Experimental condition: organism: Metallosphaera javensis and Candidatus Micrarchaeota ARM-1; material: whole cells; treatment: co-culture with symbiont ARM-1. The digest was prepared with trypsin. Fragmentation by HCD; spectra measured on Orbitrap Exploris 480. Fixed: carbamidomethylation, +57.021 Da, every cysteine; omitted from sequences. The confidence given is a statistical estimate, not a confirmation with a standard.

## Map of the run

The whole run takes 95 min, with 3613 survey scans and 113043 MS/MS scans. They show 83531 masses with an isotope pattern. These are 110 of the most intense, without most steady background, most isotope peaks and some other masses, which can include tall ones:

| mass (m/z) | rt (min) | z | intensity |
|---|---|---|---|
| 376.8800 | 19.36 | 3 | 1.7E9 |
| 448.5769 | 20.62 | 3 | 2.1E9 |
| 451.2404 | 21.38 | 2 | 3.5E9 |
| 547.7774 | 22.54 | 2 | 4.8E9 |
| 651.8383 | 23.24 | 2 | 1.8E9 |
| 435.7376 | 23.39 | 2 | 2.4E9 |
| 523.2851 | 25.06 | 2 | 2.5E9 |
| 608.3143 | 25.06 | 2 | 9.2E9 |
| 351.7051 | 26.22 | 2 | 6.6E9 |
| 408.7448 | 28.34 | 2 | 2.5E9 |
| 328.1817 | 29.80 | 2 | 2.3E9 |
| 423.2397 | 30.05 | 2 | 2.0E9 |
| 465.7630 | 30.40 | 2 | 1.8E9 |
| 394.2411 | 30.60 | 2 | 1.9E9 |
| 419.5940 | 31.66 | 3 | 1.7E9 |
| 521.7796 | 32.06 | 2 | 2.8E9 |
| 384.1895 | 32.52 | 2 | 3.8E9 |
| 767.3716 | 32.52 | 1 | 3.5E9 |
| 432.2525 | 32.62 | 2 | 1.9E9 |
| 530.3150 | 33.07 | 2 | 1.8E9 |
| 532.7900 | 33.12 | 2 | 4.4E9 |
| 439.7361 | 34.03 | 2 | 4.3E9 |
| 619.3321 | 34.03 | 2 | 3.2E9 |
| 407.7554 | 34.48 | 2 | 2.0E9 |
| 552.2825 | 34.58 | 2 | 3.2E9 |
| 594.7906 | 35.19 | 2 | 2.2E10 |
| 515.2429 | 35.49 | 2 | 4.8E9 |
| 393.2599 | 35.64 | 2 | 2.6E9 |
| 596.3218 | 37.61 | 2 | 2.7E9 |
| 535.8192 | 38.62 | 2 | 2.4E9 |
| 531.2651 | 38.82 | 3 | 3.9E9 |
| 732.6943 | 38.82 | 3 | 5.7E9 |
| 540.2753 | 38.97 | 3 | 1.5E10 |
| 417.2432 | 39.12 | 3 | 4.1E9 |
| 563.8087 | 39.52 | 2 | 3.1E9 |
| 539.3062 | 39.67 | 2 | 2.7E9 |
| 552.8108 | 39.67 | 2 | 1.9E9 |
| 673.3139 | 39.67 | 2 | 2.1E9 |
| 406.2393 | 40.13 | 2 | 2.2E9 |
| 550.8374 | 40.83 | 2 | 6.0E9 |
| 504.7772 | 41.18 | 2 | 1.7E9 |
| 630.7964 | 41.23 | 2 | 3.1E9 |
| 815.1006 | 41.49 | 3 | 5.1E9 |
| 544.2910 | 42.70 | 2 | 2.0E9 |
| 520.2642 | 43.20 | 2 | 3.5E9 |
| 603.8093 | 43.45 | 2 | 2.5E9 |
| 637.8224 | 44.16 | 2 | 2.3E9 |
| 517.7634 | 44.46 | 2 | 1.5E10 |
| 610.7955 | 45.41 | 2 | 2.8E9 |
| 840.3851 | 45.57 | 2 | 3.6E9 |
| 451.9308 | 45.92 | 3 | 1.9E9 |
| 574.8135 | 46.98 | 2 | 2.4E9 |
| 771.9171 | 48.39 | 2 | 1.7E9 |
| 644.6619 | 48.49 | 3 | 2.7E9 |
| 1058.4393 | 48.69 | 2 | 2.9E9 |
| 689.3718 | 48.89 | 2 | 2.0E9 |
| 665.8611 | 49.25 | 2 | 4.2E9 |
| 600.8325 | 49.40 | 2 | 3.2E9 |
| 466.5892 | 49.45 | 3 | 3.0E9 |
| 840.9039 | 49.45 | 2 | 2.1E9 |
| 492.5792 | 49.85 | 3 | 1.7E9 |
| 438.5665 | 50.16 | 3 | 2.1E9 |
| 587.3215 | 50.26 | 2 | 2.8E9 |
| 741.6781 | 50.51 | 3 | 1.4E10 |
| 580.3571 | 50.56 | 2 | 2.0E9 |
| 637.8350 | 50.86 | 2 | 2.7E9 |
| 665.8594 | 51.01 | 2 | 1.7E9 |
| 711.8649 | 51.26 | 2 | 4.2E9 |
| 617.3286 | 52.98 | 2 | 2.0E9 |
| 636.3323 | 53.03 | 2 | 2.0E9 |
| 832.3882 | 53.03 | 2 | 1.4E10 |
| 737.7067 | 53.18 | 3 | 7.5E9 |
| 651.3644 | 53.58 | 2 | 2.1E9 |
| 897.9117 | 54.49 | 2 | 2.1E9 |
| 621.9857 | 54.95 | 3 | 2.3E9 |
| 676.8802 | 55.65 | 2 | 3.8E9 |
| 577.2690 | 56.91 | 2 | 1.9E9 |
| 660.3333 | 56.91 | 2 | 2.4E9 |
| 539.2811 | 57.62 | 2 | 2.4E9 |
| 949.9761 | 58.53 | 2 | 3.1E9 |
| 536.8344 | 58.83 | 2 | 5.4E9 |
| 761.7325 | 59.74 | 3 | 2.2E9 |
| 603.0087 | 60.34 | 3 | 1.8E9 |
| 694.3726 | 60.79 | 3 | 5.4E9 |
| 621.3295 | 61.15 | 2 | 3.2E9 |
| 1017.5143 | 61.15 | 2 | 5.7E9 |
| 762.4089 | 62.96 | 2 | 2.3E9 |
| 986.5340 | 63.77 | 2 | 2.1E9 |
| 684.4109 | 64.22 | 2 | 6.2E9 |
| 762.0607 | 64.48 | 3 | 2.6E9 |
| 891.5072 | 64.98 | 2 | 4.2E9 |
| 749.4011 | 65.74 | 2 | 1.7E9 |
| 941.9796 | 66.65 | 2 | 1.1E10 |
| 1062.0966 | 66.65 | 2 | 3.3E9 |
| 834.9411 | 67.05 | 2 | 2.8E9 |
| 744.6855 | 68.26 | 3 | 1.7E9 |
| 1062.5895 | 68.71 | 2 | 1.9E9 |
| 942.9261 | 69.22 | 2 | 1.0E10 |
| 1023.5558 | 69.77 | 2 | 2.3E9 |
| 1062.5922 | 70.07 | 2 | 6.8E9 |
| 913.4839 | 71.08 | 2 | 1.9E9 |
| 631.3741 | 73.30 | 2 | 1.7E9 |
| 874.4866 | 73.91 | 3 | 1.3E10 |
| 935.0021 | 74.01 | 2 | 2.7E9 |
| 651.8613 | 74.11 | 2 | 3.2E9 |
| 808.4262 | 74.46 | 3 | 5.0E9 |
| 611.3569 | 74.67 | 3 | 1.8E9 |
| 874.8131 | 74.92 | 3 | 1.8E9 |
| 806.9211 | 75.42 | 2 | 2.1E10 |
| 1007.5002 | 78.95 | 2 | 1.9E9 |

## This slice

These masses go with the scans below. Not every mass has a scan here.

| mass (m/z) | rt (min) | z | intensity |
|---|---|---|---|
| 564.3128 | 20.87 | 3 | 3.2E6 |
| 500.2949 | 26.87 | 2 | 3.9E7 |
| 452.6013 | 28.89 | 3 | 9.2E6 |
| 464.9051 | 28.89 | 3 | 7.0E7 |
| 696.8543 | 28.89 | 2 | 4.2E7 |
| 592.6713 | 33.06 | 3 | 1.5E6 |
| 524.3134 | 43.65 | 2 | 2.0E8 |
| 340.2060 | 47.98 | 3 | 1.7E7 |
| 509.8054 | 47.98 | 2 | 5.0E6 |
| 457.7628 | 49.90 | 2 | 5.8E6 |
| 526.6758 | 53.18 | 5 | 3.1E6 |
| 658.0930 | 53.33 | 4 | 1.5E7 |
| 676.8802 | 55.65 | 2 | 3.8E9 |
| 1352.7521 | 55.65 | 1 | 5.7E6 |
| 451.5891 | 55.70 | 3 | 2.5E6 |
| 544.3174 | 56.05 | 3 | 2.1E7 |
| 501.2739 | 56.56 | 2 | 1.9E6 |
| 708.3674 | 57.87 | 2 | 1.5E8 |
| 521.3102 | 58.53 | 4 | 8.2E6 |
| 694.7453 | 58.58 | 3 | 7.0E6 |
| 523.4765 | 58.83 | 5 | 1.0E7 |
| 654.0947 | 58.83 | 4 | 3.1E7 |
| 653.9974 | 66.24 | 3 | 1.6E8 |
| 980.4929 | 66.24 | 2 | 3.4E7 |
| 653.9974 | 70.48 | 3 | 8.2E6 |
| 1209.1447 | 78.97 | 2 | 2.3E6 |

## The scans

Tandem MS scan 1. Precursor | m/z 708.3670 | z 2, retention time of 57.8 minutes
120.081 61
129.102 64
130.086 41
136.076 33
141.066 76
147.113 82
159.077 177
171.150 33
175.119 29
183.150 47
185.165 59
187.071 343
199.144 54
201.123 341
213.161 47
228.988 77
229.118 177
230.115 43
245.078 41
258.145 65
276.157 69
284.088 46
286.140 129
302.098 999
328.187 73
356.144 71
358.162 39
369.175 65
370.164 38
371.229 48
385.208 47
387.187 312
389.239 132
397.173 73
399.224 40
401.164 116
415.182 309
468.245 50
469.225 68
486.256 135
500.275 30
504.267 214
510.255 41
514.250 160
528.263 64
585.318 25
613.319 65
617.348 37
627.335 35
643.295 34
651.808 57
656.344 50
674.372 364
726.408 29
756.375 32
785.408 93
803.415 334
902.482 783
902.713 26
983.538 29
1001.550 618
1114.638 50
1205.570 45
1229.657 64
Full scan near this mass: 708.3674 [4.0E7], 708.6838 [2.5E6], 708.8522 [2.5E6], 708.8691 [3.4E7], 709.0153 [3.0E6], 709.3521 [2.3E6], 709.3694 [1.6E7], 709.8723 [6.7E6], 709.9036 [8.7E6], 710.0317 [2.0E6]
Likeliest peptide: GEDIVVEGIDLEK (near certain, 99%)
What each peak is:
y1-H2O	129.102
y1-NH3	130.086
y1	147.113
a2	159.077
VV-CO internal	171.150
IV-CO internal	185.165
b2	187.071
VV internal	199.144
DI-CO internal	201.123
IV internal	213.161
DI internal	229.118
ED internal	245.078
y2-H2O	258.145
y2	276.157
b3-H2O	284.088
VEG internal	286.140
b3	302.098
DIV internal	328.187
EDI internal	358.162
y3-H2O	371.229
VVEG internal	385.208
a4	387.187
y3	389.239
b4-H2O	397.173
VEGI internal	399.224
b4	415.182
y4-H2O	486.256
y4	504.267
b5	514.250
b6	613.319
y5	617.348
y6	674.372
y7-H2O	785.408
y7	803.415
y8	902.482
y9-H2O	983.538
y9	1001.550
y10	1114.638
y11	1229.657

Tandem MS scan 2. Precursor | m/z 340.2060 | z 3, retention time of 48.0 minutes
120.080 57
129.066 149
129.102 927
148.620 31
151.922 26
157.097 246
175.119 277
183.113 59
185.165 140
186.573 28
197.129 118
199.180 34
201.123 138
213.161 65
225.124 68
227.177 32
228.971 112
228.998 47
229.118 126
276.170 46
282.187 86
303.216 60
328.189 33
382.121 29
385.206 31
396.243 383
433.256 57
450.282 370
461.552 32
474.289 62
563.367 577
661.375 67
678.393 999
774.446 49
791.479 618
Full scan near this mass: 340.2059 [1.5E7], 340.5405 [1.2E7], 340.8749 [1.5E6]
Likeliest peptide: AGVLDIFKR (near certain, 99%)
What each peak is:
Imm-F	120.080
b2	129.066
GV-CO internal	129.102
GV internal	157.097
y1	175.119
VL-CO internal	185.165
LD-CO internal	201.123
VL internal	213.161
LD internal	229.118
FK internal	276.170
y4²⁺	282.187
y2	303.216
VLD internal	328.189
GVLD internal	385.206
y6²⁺	396.243
y3-NH3	433.256
y3	450.282
y8²⁺	474.289
y4	563.367
y5	678.393
y6-NH3	774.446
y6	791.479

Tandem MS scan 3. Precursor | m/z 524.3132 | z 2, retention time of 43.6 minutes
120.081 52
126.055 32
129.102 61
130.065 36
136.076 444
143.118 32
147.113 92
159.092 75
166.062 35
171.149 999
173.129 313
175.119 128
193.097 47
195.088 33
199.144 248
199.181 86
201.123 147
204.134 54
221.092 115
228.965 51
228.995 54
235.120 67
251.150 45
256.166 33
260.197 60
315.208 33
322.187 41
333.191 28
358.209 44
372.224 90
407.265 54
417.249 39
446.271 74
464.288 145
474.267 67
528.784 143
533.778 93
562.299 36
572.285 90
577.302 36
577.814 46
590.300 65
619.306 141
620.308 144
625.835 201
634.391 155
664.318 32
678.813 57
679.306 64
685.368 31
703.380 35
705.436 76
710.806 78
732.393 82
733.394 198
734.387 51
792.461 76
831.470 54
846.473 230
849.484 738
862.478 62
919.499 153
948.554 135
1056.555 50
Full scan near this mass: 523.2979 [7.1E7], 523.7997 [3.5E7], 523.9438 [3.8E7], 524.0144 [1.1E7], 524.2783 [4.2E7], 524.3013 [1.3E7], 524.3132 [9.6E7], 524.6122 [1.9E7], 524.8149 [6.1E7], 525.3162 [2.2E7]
Likeliest peptide: VVGSAGIGFIK (near certain, 99%)
What each peak is:
Imm-F	120.081
y1-H2O	129.102
y1	147.113
a2	171.149
b2	199.144
b3	256.166
y2	260.197
y3	407.265
y4	464.288
y6	634.391
y7	705.436
y8	792.461
y9-H2O	831.470
y9	849.484
y10	948.554

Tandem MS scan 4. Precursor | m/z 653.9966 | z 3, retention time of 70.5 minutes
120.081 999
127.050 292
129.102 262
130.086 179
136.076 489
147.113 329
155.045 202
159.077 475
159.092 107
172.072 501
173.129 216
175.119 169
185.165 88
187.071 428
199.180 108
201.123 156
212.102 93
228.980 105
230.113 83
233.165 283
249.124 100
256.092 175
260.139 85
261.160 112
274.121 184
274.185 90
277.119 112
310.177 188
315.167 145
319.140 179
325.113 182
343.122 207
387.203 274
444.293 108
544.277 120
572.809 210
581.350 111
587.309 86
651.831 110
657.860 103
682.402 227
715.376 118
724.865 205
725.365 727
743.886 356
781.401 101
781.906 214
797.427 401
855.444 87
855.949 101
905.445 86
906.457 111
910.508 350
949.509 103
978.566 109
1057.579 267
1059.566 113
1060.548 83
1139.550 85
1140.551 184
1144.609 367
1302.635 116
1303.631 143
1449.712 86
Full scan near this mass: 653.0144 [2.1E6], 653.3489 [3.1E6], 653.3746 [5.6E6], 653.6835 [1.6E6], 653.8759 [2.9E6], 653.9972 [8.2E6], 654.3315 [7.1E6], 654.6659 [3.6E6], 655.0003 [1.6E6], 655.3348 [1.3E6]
Likeliest peptide: DASSLGDGLSFLDTHAVVR (near certain, 99%)
What each peak is:
Imm-F	120.081
a2	159.077
y1	175.119
b2	187.071
b3-H2O	256.092
y2	274.185
b4-H2O	343.122
y4	444.293
y10²⁺	572.809
y5	581.350
y12²⁺	657.860
y6	682.402
y13²⁺	715.376
y14²⁺	743.886
y7	797.427
y8	910.508
y9	1057.579
y10	1144.609

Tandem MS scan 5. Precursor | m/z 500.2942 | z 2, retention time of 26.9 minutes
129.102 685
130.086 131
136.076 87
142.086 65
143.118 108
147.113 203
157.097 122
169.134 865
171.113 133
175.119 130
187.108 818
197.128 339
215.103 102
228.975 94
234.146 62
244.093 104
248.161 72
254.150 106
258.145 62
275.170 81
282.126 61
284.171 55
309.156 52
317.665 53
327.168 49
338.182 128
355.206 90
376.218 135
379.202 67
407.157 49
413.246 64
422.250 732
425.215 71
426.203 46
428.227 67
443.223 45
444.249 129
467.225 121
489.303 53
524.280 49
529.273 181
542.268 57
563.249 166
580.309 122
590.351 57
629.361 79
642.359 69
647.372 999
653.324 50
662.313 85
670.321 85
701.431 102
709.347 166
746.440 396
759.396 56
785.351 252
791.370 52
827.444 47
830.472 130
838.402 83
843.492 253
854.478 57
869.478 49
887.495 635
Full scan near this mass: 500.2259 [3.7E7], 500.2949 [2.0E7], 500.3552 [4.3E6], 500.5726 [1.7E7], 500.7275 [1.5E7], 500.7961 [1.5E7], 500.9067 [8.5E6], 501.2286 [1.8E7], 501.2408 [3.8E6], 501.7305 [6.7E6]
Likeliest peptide: GVPVGTITQK (near certain, 99%)
What each peak is:
a2	129.102
y1-NH3	130.086
y1	147.113
b2	157.097
b3	254.150
y2-NH3	258.145
y2	275.170
y3	376.218
y8-H2O²⁺	413.246
y8²⁺	422.250
y4	489.303
y5	590.351
y6-H2O	629.361
y6	647.372
y7	746.440
y8	843.492

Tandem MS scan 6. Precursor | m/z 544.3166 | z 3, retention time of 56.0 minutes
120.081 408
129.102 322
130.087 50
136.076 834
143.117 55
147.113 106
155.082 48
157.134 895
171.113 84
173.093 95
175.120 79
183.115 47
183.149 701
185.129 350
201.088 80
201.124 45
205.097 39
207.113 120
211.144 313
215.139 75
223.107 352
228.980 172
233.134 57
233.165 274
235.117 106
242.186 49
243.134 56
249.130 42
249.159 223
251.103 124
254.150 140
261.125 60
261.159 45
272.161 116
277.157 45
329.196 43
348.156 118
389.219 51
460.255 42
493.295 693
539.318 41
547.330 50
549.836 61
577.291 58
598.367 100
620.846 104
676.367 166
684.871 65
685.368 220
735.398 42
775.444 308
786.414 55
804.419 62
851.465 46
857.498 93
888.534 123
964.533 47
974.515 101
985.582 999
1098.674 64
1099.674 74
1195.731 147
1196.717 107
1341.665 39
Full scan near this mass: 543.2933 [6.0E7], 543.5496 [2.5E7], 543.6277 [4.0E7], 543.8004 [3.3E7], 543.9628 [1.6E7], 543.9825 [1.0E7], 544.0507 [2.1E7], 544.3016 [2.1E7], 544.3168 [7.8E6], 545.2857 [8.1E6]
Likeliest peptide: ALSYPLPIVERPFK selected as M+1 (near certain, 99%)
What each peak is:
Imm-F	120.081
y1-H2O	129.102
y1-NH3	130.087
Imm-Y	136.076
y1	147.113
a2	157.134
LS-H2O internal	183.115
PL-CO internal	183.149
b2	185.129
LS internal	201.124
PL internal	211.144
SY-CO internal	223.107
SY internal	251.103
b3-H2O	254.150
YP internal	261.125
b3	272.161
y2-NH3	277.157
SYP internal	348.156
y8²⁺	493.295
y4	547.330
y9²⁺	549.836
y10²⁺	598.367
y5	676.367
y6	775.444
y7	888.534
y8	985.582
y9	1098.674
y9 iso1	1099.674
y10	1195.731

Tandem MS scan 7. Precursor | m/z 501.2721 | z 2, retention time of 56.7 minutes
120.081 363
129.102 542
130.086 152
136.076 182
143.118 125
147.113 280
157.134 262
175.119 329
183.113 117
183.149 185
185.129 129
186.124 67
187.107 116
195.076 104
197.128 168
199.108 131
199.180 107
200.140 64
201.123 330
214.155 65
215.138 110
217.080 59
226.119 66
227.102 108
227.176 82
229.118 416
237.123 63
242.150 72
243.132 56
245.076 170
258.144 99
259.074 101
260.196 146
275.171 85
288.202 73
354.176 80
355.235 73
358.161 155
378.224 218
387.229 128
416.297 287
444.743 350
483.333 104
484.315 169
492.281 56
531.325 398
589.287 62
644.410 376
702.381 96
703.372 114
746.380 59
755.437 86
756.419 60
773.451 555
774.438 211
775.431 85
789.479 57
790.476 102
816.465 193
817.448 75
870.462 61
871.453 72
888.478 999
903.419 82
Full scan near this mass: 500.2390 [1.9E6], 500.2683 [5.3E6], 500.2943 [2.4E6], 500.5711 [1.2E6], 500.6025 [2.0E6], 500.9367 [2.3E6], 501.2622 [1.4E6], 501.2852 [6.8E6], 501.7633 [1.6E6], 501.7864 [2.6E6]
Likeliest peptide: unassigned

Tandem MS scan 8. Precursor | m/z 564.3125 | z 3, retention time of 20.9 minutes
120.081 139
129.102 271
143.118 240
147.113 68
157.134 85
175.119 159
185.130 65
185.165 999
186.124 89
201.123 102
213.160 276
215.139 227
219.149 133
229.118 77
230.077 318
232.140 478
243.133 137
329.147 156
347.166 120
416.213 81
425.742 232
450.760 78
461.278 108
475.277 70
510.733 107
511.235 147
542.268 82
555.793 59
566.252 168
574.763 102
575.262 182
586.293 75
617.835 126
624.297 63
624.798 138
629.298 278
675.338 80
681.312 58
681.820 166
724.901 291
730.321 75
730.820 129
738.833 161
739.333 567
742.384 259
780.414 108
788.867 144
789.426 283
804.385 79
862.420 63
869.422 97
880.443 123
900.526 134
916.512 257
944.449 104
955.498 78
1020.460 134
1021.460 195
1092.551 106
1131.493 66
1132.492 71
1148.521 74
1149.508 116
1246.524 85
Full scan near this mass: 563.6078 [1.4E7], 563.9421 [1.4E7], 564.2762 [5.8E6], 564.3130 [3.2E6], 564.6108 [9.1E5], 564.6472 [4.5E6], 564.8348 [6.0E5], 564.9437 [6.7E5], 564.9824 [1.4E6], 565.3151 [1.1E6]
Likeliest peptide: no peptide assigned

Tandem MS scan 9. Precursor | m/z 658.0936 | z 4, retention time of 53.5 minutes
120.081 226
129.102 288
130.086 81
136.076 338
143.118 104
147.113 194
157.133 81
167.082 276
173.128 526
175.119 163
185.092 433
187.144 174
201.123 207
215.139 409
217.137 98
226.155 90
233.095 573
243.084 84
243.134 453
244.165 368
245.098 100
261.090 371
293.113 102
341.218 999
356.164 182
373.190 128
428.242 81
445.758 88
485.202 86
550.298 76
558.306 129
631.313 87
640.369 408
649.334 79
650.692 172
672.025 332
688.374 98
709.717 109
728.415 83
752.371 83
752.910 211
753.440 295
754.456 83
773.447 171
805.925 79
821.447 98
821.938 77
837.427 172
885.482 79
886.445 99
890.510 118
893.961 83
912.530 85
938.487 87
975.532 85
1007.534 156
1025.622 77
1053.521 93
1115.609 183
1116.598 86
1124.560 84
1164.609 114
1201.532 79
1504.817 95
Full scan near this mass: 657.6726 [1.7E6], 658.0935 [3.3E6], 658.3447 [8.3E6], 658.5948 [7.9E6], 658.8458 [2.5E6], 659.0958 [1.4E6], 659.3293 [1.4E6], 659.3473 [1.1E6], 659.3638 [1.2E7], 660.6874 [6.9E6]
Likeliest peptide: EMIELPM(+15.99)KHPELFQHLGIEPPK (near certain, 99%)
What each peak is:
Imm-F	120.081
y1-H2O	129.102
y1-NH3	130.086
y1	147.113
IE-CO internal	215.139
y2-H2O	226.155
a2	233.095
b2-H2O	243.084
IE internal	243.134
y2	244.165
b2	261.090
y3	341.218
b3-H2O	356.164
PM(+15.99)K internal	373.190
y8²⁺	445.758
b4-H2O	485.202
y6	640.369
y17³⁺	672.025
y18³⁺	709.717
PELFQH internal	752.371
y13²⁺	752.910
y14²⁺	821.447
y15²⁺	885.482
y8	890.510
y17-CH4SO²⁺	975.532
y17²⁺	1007.534
y13	1504.817

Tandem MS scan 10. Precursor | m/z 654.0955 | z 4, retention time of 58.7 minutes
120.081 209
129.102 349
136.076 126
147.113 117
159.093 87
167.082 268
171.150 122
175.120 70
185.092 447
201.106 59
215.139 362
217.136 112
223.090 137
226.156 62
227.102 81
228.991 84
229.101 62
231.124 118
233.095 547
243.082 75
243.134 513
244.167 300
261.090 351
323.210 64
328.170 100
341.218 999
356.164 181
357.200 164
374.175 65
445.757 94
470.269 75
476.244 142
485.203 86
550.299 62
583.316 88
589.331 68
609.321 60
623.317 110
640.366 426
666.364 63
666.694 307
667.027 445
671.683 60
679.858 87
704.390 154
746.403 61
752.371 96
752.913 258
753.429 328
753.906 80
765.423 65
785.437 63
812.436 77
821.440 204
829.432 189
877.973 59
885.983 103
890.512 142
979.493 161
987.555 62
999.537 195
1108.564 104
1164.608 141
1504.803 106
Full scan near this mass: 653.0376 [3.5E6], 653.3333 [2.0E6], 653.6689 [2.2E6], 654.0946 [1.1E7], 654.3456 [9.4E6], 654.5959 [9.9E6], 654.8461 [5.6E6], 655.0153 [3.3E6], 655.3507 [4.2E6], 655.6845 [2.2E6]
Relative to scan 9, the neutral mass is about 15.99 Da lighter. Shared peaks include scan 9's y2, y3, y6, y8, y8²⁺, y13, y13²⁺ and y14²⁺. Moved by the same mass, divided by the ion's charge: that scan's y17²⁺ to 999.537, y17³⁺ to 666.694.
Likeliest peptide: EMIELPMKHPELFQHLGIEPPK (near certain, 99%)
What each peak is:
Imm-F	120.081
y1-H2O	129.102
y1	147.113
PM-CO internal	201.106
IE-CO internal	215.139
y2-H2O	226.156
PE internal	227.102
PM internal	229.101
a2	233.095
b2-H2O	243.082
IE internal	243.134
y2	244.167
b2	261.090
y3-H2O	323.210
y3	341.218
b3-H2O	356.164
b3	374.175
y8²⁺	445.757
b4-H2O	485.203
y10²⁺	583.316
y6	640.366
y17³⁺	666.694
y17³⁺ iso1	667.027
y12²⁺	704.390
PELFQH internal	752.371
y13²⁺	752.913
y14-H2O²⁺	812.436
y14²⁺	821.440
y8	890.512
y17²⁺	999.537
y13	1504.803

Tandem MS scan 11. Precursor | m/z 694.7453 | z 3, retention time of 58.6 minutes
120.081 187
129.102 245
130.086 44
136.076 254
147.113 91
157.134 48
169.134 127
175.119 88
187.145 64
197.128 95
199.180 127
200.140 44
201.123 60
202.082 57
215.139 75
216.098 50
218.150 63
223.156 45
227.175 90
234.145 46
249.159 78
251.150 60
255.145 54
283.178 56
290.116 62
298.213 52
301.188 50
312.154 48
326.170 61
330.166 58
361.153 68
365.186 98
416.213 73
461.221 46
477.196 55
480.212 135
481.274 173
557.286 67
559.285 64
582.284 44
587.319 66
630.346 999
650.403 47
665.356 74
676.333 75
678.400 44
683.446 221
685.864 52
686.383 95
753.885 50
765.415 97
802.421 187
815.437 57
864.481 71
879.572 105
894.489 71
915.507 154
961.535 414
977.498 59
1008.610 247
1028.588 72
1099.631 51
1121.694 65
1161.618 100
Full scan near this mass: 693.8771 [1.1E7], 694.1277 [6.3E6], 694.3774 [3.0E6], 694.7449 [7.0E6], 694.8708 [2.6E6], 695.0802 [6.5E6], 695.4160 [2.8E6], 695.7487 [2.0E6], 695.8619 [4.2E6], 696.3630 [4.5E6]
Likeliest peptide: KLLLSGAPVEIPVDFKVEK (very likely, 90%)
What each peak is:
Imm-F	120.081
y1-H2O	129.102
y1-NH3	130.086
y1	147.113
b3-H2O²⁺	169.134
SGA internal	216.098
PVD internal	312.154
PVE internal	326.170
y8²⁺	481.274
b13-H2O²⁺	650.403
b7	683.446
PVDFKV internal	686.383
y6	765.415
y7	864.481
b9	879.572
y8	961.535
b10	1008.610
b11	1121.694
Apparently also in the isolation window: TGMALLHTLFER, 2+, precursor 694.87. Ions: y1 175.119, b3 290.116, b4 361.153, b6 587.319, y6 802.421, y7 915.507, y8 1028.588, y9 1099.631

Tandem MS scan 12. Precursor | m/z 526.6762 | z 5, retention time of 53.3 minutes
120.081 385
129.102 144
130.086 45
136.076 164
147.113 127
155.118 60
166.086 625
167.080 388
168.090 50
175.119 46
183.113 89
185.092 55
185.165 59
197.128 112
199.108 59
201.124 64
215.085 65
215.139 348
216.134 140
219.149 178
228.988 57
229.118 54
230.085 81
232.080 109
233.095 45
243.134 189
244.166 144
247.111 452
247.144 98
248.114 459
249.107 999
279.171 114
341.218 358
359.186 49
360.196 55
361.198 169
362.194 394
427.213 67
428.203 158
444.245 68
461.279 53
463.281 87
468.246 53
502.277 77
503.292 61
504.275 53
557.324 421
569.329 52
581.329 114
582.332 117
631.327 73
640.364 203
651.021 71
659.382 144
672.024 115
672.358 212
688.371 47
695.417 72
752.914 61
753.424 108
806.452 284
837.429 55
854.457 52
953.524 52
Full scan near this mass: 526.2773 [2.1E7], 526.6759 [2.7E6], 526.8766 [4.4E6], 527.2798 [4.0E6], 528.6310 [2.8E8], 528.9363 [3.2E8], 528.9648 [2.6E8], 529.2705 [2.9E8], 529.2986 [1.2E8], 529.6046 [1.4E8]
The same neutral mass as scan 9, at another charge and at about the same time. Shared peaks include scan 9's y1, y2, y3, y6, y13²⁺ and y17³⁺.
Likeliest peptide: EMIELPM(+15.99)KHPELFQHLGIEPPK (likely, 65%); EM(+15.99)IELPMKHPELFQHLGIEPPK (long shot, 20%)
What each peak is for the first candidate:
Imm-F	120.081
y1-H2O	129.102
y1-NH3	130.086
y1	147.113
a2	233.095
y2	244.166
y3	341.218
y13³⁺	502.277
y6	640.364
y17³⁺	672.024
y17³⁺ iso1	672.358
y13²⁺	752.914

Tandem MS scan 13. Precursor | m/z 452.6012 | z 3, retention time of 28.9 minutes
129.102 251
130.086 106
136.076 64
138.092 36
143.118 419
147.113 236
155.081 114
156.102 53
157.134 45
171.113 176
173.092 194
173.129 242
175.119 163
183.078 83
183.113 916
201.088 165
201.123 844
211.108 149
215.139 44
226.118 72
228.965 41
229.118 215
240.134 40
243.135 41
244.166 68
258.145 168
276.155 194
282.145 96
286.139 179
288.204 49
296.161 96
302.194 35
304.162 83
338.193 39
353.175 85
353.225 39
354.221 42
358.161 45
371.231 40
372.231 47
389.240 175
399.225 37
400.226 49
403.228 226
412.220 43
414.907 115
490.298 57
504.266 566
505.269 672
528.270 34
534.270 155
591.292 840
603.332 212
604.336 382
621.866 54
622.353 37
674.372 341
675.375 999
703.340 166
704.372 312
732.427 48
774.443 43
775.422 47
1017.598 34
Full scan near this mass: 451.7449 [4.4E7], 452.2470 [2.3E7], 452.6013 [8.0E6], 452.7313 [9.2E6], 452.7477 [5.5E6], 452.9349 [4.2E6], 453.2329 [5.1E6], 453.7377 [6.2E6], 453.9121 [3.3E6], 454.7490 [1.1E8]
Likeliest peptide: IPQSVVELSK(+14.02)NK (long shot, 25%); anything else (likely, 75%)
What each peak is:
y1-H2O	129.102
y1-NH3	130.086
y1	147.113
y5²⁺	302.194
y11³⁺	414.907
y4	490.298
y11²⁺	621.866
y6	732.427
y9	1017.598

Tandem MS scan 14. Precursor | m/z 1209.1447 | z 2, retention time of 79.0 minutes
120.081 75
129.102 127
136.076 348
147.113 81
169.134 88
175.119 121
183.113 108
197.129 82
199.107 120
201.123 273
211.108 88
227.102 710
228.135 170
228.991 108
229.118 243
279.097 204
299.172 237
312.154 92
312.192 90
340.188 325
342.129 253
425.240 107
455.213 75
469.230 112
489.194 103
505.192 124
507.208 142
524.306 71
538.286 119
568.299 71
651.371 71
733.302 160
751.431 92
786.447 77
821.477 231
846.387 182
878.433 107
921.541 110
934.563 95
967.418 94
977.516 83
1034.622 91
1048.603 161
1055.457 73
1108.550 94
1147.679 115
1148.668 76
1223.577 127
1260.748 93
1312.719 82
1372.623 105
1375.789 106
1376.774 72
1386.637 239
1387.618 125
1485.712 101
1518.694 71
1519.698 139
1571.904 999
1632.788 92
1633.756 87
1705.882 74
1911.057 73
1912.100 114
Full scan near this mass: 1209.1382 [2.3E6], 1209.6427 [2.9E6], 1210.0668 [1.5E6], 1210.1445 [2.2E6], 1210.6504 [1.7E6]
Likeliest peptide: EVYDPEIPVDIVNLGLIYDLK (near certain, 99%)
What each peak is:
y1-H2O	129.102
Imm-Y	136.076
y1	147.113
a2	201.123
b2-H2O	211.108
b2	229.118
PVD internal	312.154
PEI internal	340.188
DPE internal	342.129
IPVD internal	425.240
DPEI internal	455.213
b4-H2O	489.194
YDPE internal	505.192
b4	507.208
PVDIV internal	524.306
y4	538.286
y5	651.371
b6	733.302
y14²⁺	786.447
y7	821.477
b7	846.387
y8	934.563
y9	1048.603
y10	1147.679
y11	1260.748
y12	1375.789
y14	1571.904

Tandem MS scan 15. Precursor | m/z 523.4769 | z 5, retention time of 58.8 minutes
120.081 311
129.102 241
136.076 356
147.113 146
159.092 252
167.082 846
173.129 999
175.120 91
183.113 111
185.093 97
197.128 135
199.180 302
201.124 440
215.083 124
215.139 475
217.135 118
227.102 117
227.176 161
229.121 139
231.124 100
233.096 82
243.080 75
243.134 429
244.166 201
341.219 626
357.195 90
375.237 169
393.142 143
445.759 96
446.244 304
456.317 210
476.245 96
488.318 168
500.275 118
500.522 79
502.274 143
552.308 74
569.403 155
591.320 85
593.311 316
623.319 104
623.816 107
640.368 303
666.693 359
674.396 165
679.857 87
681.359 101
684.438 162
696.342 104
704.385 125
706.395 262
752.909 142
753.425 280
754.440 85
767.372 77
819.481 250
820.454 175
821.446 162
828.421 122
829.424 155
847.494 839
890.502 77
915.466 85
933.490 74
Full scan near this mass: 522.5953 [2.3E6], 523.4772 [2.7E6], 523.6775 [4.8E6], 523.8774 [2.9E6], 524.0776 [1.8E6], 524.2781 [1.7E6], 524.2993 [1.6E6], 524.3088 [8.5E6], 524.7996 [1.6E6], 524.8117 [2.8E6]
Same neutral mass as scan 10, in a different charge state and at about the same time. The peaks in common include scan 10's y3, y6, y8, y8²⁺, y12²⁺, y13²⁺, y14²⁺ and y17³⁺.
Likeliest peptide: EMIELPMKHPELFQHLGIEPPK (very likely, 90%)
What each peak is:
Imm-F	120.081
y1-H2O	129.102
y1	147.113
a2	233.096
b2-H2O	243.080
y2	244.166
y3	341.219
PMK internal	357.195
y8²⁺	445.759
y13³⁺	502.274
y6	640.368
y17³⁺	666.693
y12²⁺	704.385
y13²⁺	752.909
y14²⁺	821.446
y8	890.502

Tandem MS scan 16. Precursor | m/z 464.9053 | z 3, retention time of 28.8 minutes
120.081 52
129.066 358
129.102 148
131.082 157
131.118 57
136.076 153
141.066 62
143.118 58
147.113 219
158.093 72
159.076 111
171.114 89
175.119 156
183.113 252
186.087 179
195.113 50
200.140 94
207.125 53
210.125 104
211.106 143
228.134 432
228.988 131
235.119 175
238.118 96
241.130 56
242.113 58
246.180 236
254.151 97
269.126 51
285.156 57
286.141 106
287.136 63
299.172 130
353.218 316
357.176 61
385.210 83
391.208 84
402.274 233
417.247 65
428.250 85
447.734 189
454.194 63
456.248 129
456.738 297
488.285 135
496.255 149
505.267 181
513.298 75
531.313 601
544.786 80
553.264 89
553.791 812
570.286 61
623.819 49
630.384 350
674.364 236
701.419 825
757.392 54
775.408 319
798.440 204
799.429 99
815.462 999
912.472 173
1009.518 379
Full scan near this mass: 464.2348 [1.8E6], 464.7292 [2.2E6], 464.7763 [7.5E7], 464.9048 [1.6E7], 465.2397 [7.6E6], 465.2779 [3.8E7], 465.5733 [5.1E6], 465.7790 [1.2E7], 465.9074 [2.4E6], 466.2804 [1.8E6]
Likeliest peptide: GAGTPPHTWALER (near certain, 99%)
What each peak is:
b2	129.066
a3	158.093
y1	175.119
b3	186.087
b4-H2O	269.126
b4	287.136
y3	417.247
y7-H2O²⁺	447.734
y7²⁺	456.738
y4	488.285
y8-H2O²⁺	496.255
y8²⁺	505.267
y9-H2O²⁺	544.786
y9²⁺	553.791
y11-H2O²⁺	623.819
y5	674.364
y6-H2O	757.392
y6	775.408
y7	912.472
y8	1009.518

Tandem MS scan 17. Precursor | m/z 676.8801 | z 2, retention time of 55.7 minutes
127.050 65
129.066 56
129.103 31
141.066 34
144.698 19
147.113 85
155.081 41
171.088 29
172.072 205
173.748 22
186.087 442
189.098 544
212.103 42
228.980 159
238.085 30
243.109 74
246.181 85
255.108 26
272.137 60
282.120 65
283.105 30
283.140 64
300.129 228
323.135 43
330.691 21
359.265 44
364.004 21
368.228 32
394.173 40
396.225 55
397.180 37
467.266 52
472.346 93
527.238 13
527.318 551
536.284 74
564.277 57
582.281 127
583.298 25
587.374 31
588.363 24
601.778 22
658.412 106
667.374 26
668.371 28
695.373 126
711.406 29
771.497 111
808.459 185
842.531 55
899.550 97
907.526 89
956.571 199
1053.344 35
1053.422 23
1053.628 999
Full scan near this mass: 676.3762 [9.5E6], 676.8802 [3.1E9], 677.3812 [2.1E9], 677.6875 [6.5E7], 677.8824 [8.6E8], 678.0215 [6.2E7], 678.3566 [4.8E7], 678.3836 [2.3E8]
Likeliest peptide: GGGQPGGALADLIVK (near certain, 99%)
What each peak is:
GA internal	129.066
y1-H2O	129.103
y1	147.113
PG internal	155.081
b3	172.072
GQ internal	186.087
PGG internal	212.103
GGQ internal	243.109
y2	246.181
a4	272.137
b4-H2O	282.120
b4-NH3	283.105
GQP internal	283.140
b4	300.129
y3	359.265
PGGAL internal	396.225
b5	397.180
y4	472.346
y11²⁺	527.318
y5	587.374
y6	658.412
parent-NH3²⁺	668.371
y7	771.497
y8	842.531
y9	899.550
y10	956.571
y11	1053.628

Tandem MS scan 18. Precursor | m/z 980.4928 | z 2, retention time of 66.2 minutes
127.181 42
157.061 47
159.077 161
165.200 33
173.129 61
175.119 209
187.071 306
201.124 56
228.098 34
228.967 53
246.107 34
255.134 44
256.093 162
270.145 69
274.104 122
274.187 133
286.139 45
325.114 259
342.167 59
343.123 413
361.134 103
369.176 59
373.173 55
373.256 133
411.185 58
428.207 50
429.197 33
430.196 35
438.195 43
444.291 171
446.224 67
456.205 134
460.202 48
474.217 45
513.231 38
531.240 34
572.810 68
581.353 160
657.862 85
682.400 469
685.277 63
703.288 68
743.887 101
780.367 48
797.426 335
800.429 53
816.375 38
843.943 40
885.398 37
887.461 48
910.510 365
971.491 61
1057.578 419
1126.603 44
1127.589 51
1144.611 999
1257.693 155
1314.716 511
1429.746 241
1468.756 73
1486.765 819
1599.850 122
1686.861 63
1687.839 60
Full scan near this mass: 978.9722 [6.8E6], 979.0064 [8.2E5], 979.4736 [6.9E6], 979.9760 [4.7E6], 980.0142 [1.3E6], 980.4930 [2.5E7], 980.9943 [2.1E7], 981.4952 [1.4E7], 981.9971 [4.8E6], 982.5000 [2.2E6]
The same neutral mass as scan 4, in a different charge state, but 4 min earlier. Shared peaks include that scan's y6, y7, y8, y9, y10, y10²⁺, y12²⁺ and y14²⁺.
Likeliest peptide: DASSLGDGLSFLDTHAVVR (near certain, 99%)
What each peak is:
a2	159.077
SL-CO internal	173.129
y1	175.119
b2	187.071
SL internal	201.124
a3	246.107
b3-H2O	256.093
b3	274.104
y2	274.187
LGD internal	286.139
b4-H2O	343.123
b4	361.134
SLGD internal	373.173
y3	373.256
y4	444.291
a5	446.224
b5-H2O	456.205
b5	474.217
b6-H2O	513.231
b6	531.240
y10²⁺	572.810
y5	581.353
y12²⁺	657.862
y6	682.400
b8-H2O	685.277
b8	703.288
y14²⁺	743.887
y7	797.426
y15²⁺	800.429
b9	816.375
y16²⁺	843.943
b10-H2O	885.398
y17²⁺	887.461
y8	910.510
parent-H2O²⁺	971.491
y9	1057.578
y10-H2O	1126.603
y10-NH3	1127.589
y10	1144.611
y11	1257.693
y12	1314.716
y13	1429.746
y14-H2O	1468.756
y14	1486.765
y15	1599.850

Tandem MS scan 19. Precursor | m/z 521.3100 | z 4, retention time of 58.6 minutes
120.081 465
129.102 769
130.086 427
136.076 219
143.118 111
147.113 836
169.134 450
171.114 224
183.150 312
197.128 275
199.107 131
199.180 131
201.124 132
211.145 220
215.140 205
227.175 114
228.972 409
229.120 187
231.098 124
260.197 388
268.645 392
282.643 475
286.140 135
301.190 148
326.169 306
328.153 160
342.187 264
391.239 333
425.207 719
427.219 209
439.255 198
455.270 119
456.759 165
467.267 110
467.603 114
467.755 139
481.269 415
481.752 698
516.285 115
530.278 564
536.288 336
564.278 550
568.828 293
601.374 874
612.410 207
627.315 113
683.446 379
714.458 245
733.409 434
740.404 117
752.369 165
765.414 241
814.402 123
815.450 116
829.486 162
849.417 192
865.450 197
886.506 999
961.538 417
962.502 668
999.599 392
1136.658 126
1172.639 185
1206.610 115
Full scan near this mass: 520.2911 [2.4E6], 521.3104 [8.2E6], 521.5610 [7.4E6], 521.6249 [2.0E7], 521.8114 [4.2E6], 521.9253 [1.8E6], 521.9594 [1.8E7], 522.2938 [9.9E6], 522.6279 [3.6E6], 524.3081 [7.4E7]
The same neutral mass as scan 11, at another charge and at about the same time. Recurring here: that scan's b7, y1, y6, y8 and y8²⁺.
Likeliest peptide: KLLLSGAPVEIPVDFKVEK (very likely, 90%)
What each peak is:
Imm-F	120.081
y1-H2O	129.102
y1-NH3	130.086
y1	147.113
b3-H2O²⁺	169.134
PVE internal	326.169
PVEI internal	439.255
y12³⁺	467.267
y12³⁺ iso1	467.603
y8²⁺	481.269
b6	612.410
b7	683.446
y6	765.414
y8	961.538

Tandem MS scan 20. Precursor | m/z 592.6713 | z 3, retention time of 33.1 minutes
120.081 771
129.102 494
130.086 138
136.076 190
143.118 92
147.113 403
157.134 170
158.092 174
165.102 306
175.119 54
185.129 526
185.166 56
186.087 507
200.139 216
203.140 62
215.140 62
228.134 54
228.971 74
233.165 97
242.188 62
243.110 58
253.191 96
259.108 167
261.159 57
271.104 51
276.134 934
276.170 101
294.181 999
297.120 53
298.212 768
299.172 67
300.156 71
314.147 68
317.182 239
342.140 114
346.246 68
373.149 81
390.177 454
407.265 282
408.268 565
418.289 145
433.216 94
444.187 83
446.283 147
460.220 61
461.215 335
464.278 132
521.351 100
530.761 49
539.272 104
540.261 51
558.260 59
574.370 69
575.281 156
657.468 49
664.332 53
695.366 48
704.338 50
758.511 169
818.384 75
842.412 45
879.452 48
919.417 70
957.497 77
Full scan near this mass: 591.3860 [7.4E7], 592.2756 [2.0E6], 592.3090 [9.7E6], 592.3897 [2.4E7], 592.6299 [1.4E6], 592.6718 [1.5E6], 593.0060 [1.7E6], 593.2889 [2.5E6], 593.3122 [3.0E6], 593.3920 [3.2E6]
Likeliest peptide: RPEAYSNTVTGVLLKK (likely, 80%); anything else (long shot, 20%)
What each peak is:
y1-H2O	129.102
y1-NH3	130.086
Imm-Y	136.076
y1	147.113
b5-H2O²⁺	300.156
b8²⁺	460.220
y6	657.468
b6	704.338
y7	758.511
b7	818.384
b8	919.417

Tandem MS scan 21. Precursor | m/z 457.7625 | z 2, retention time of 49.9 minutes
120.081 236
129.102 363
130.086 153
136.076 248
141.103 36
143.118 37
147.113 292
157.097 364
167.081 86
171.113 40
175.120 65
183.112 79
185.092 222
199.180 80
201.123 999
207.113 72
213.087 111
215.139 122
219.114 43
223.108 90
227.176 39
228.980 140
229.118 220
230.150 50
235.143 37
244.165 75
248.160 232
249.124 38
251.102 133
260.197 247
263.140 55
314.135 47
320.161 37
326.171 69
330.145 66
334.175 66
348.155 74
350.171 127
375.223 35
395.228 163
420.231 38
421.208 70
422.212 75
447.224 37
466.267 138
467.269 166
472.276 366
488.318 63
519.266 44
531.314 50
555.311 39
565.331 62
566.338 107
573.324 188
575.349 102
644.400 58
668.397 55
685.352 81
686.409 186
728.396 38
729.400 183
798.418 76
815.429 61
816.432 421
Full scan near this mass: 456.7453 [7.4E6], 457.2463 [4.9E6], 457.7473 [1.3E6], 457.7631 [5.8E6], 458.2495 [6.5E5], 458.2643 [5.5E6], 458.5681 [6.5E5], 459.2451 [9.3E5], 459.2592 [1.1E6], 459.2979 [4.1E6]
Likeliest peptide: DLLTPDLK (very likely, 95%)
What each peak is:
y1-H2O	129.102
y1-NH3	130.086
y1	147.113
a2	201.123
b2	229.118
y2	260.197
TPD internal	314.135
PDL internal	326.171
y3	375.223
y4	472.276
y5-H2O	555.311
y5	573.324
y6-H2O	668.397
y6	686.409

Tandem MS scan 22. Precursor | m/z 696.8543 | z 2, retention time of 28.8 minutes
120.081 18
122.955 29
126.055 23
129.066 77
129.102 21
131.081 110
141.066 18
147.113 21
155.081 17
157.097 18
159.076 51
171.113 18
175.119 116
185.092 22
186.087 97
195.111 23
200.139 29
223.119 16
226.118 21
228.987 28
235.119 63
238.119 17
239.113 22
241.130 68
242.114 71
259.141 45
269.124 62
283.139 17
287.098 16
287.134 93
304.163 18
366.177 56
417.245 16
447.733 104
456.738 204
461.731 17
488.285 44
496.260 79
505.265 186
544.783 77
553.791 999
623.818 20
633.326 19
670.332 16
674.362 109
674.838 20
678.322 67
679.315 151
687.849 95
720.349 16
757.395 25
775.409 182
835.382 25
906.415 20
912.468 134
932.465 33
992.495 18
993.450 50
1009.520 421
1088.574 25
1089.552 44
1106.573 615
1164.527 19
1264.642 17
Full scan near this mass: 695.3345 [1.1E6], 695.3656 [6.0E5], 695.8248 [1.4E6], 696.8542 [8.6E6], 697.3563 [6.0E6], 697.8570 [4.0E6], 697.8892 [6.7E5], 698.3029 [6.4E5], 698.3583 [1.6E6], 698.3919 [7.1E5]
The same neutral mass as scan 16, at another charge and at about the same time. The peaks in common include that scan's y4, y5, y6, y7, y7²⁺, y8, y8²⁺ and y9²⁺.
Likeliest peptide: GAGTPPHTWALER (near certain, 99%)
What each peak is:
b2	129.066
GT-CO internal	131.081
GT-H2O internal	141.066
GT internal	159.076
y1	175.119
b3	186.087
PP internal	195.111
PH internal	235.119
HT internal	239.113
a4	259.141
b4-H2O	269.124
b4	287.134
y2	304.163
b5-H2O	366.177
y3	417.245
y7-H2O²⁺	447.733
y7²⁺	456.738
y4	488.285
y8-H2O²⁺	496.260
y8²⁺	505.265
y9-H2O²⁺	544.783
y9²⁺	553.791
y11-H2O²⁺	623.818
y5	674.362
parent-H2O²⁺	687.849
y6-H2O	757.395
y6	775.409
y7	912.468
y8-NH3	992.495
y8	1009.520
b11	1089.552
y9	1106.573
y11	1264.642

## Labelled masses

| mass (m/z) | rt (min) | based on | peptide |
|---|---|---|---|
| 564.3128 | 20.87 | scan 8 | no label |
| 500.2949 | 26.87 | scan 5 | GVPVGTITQK |
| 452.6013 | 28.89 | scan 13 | IPQSVVELSK(+14.02)NK (only a guess) |
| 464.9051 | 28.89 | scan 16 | GAGTPPHTWALER |
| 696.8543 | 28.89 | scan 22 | GAGTPPHTWALER |
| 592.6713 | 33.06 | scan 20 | RPEAYSNTVTGVLLKK (uncertain) |
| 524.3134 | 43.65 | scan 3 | VVGSAGIGFIK |
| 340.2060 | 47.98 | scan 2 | AGVLDIFKR |
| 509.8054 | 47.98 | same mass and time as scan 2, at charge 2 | AGVLDIFKR |
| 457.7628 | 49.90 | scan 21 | DLLTPDLK |
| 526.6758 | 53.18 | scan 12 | EMIELPM(+15.99)KHPELFQHLGIEPPK (site uncertain) |
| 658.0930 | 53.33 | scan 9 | EMIELPM(+15.99)KHPELFQHLGIEPPK |
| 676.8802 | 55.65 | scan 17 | GGGQPGGALADLIVK |
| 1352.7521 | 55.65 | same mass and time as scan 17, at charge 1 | GGGQPGGALADLIVK |
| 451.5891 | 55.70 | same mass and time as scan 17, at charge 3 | GGGQPGGALADLIVK |
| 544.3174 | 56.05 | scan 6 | ALSYPLPIVERPFK selected as M+1 |
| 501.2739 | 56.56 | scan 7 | no label |
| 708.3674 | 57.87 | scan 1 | GEDIVVEGIDLEK |
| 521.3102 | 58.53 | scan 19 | KLLLSGAPVEIPVDFKVEK |
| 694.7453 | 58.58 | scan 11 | KLLLSGAPVEIPVDFKVEK |
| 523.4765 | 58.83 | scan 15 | EMIELPMKHPELFQHLGIEPPK |
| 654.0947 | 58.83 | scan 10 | EMIELPMKHPELFQHLGIEPPK |
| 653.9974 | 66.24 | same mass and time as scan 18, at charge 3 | DASSLGDGLSFLDTHAVVR |
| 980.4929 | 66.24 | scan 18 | DASSLGDGLSFLDTHAVVR |
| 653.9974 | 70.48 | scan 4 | DASSLGDGLSFLDTHAVVR |
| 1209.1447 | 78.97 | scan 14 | EVYDPEIPVDIVNLGLIYDLK |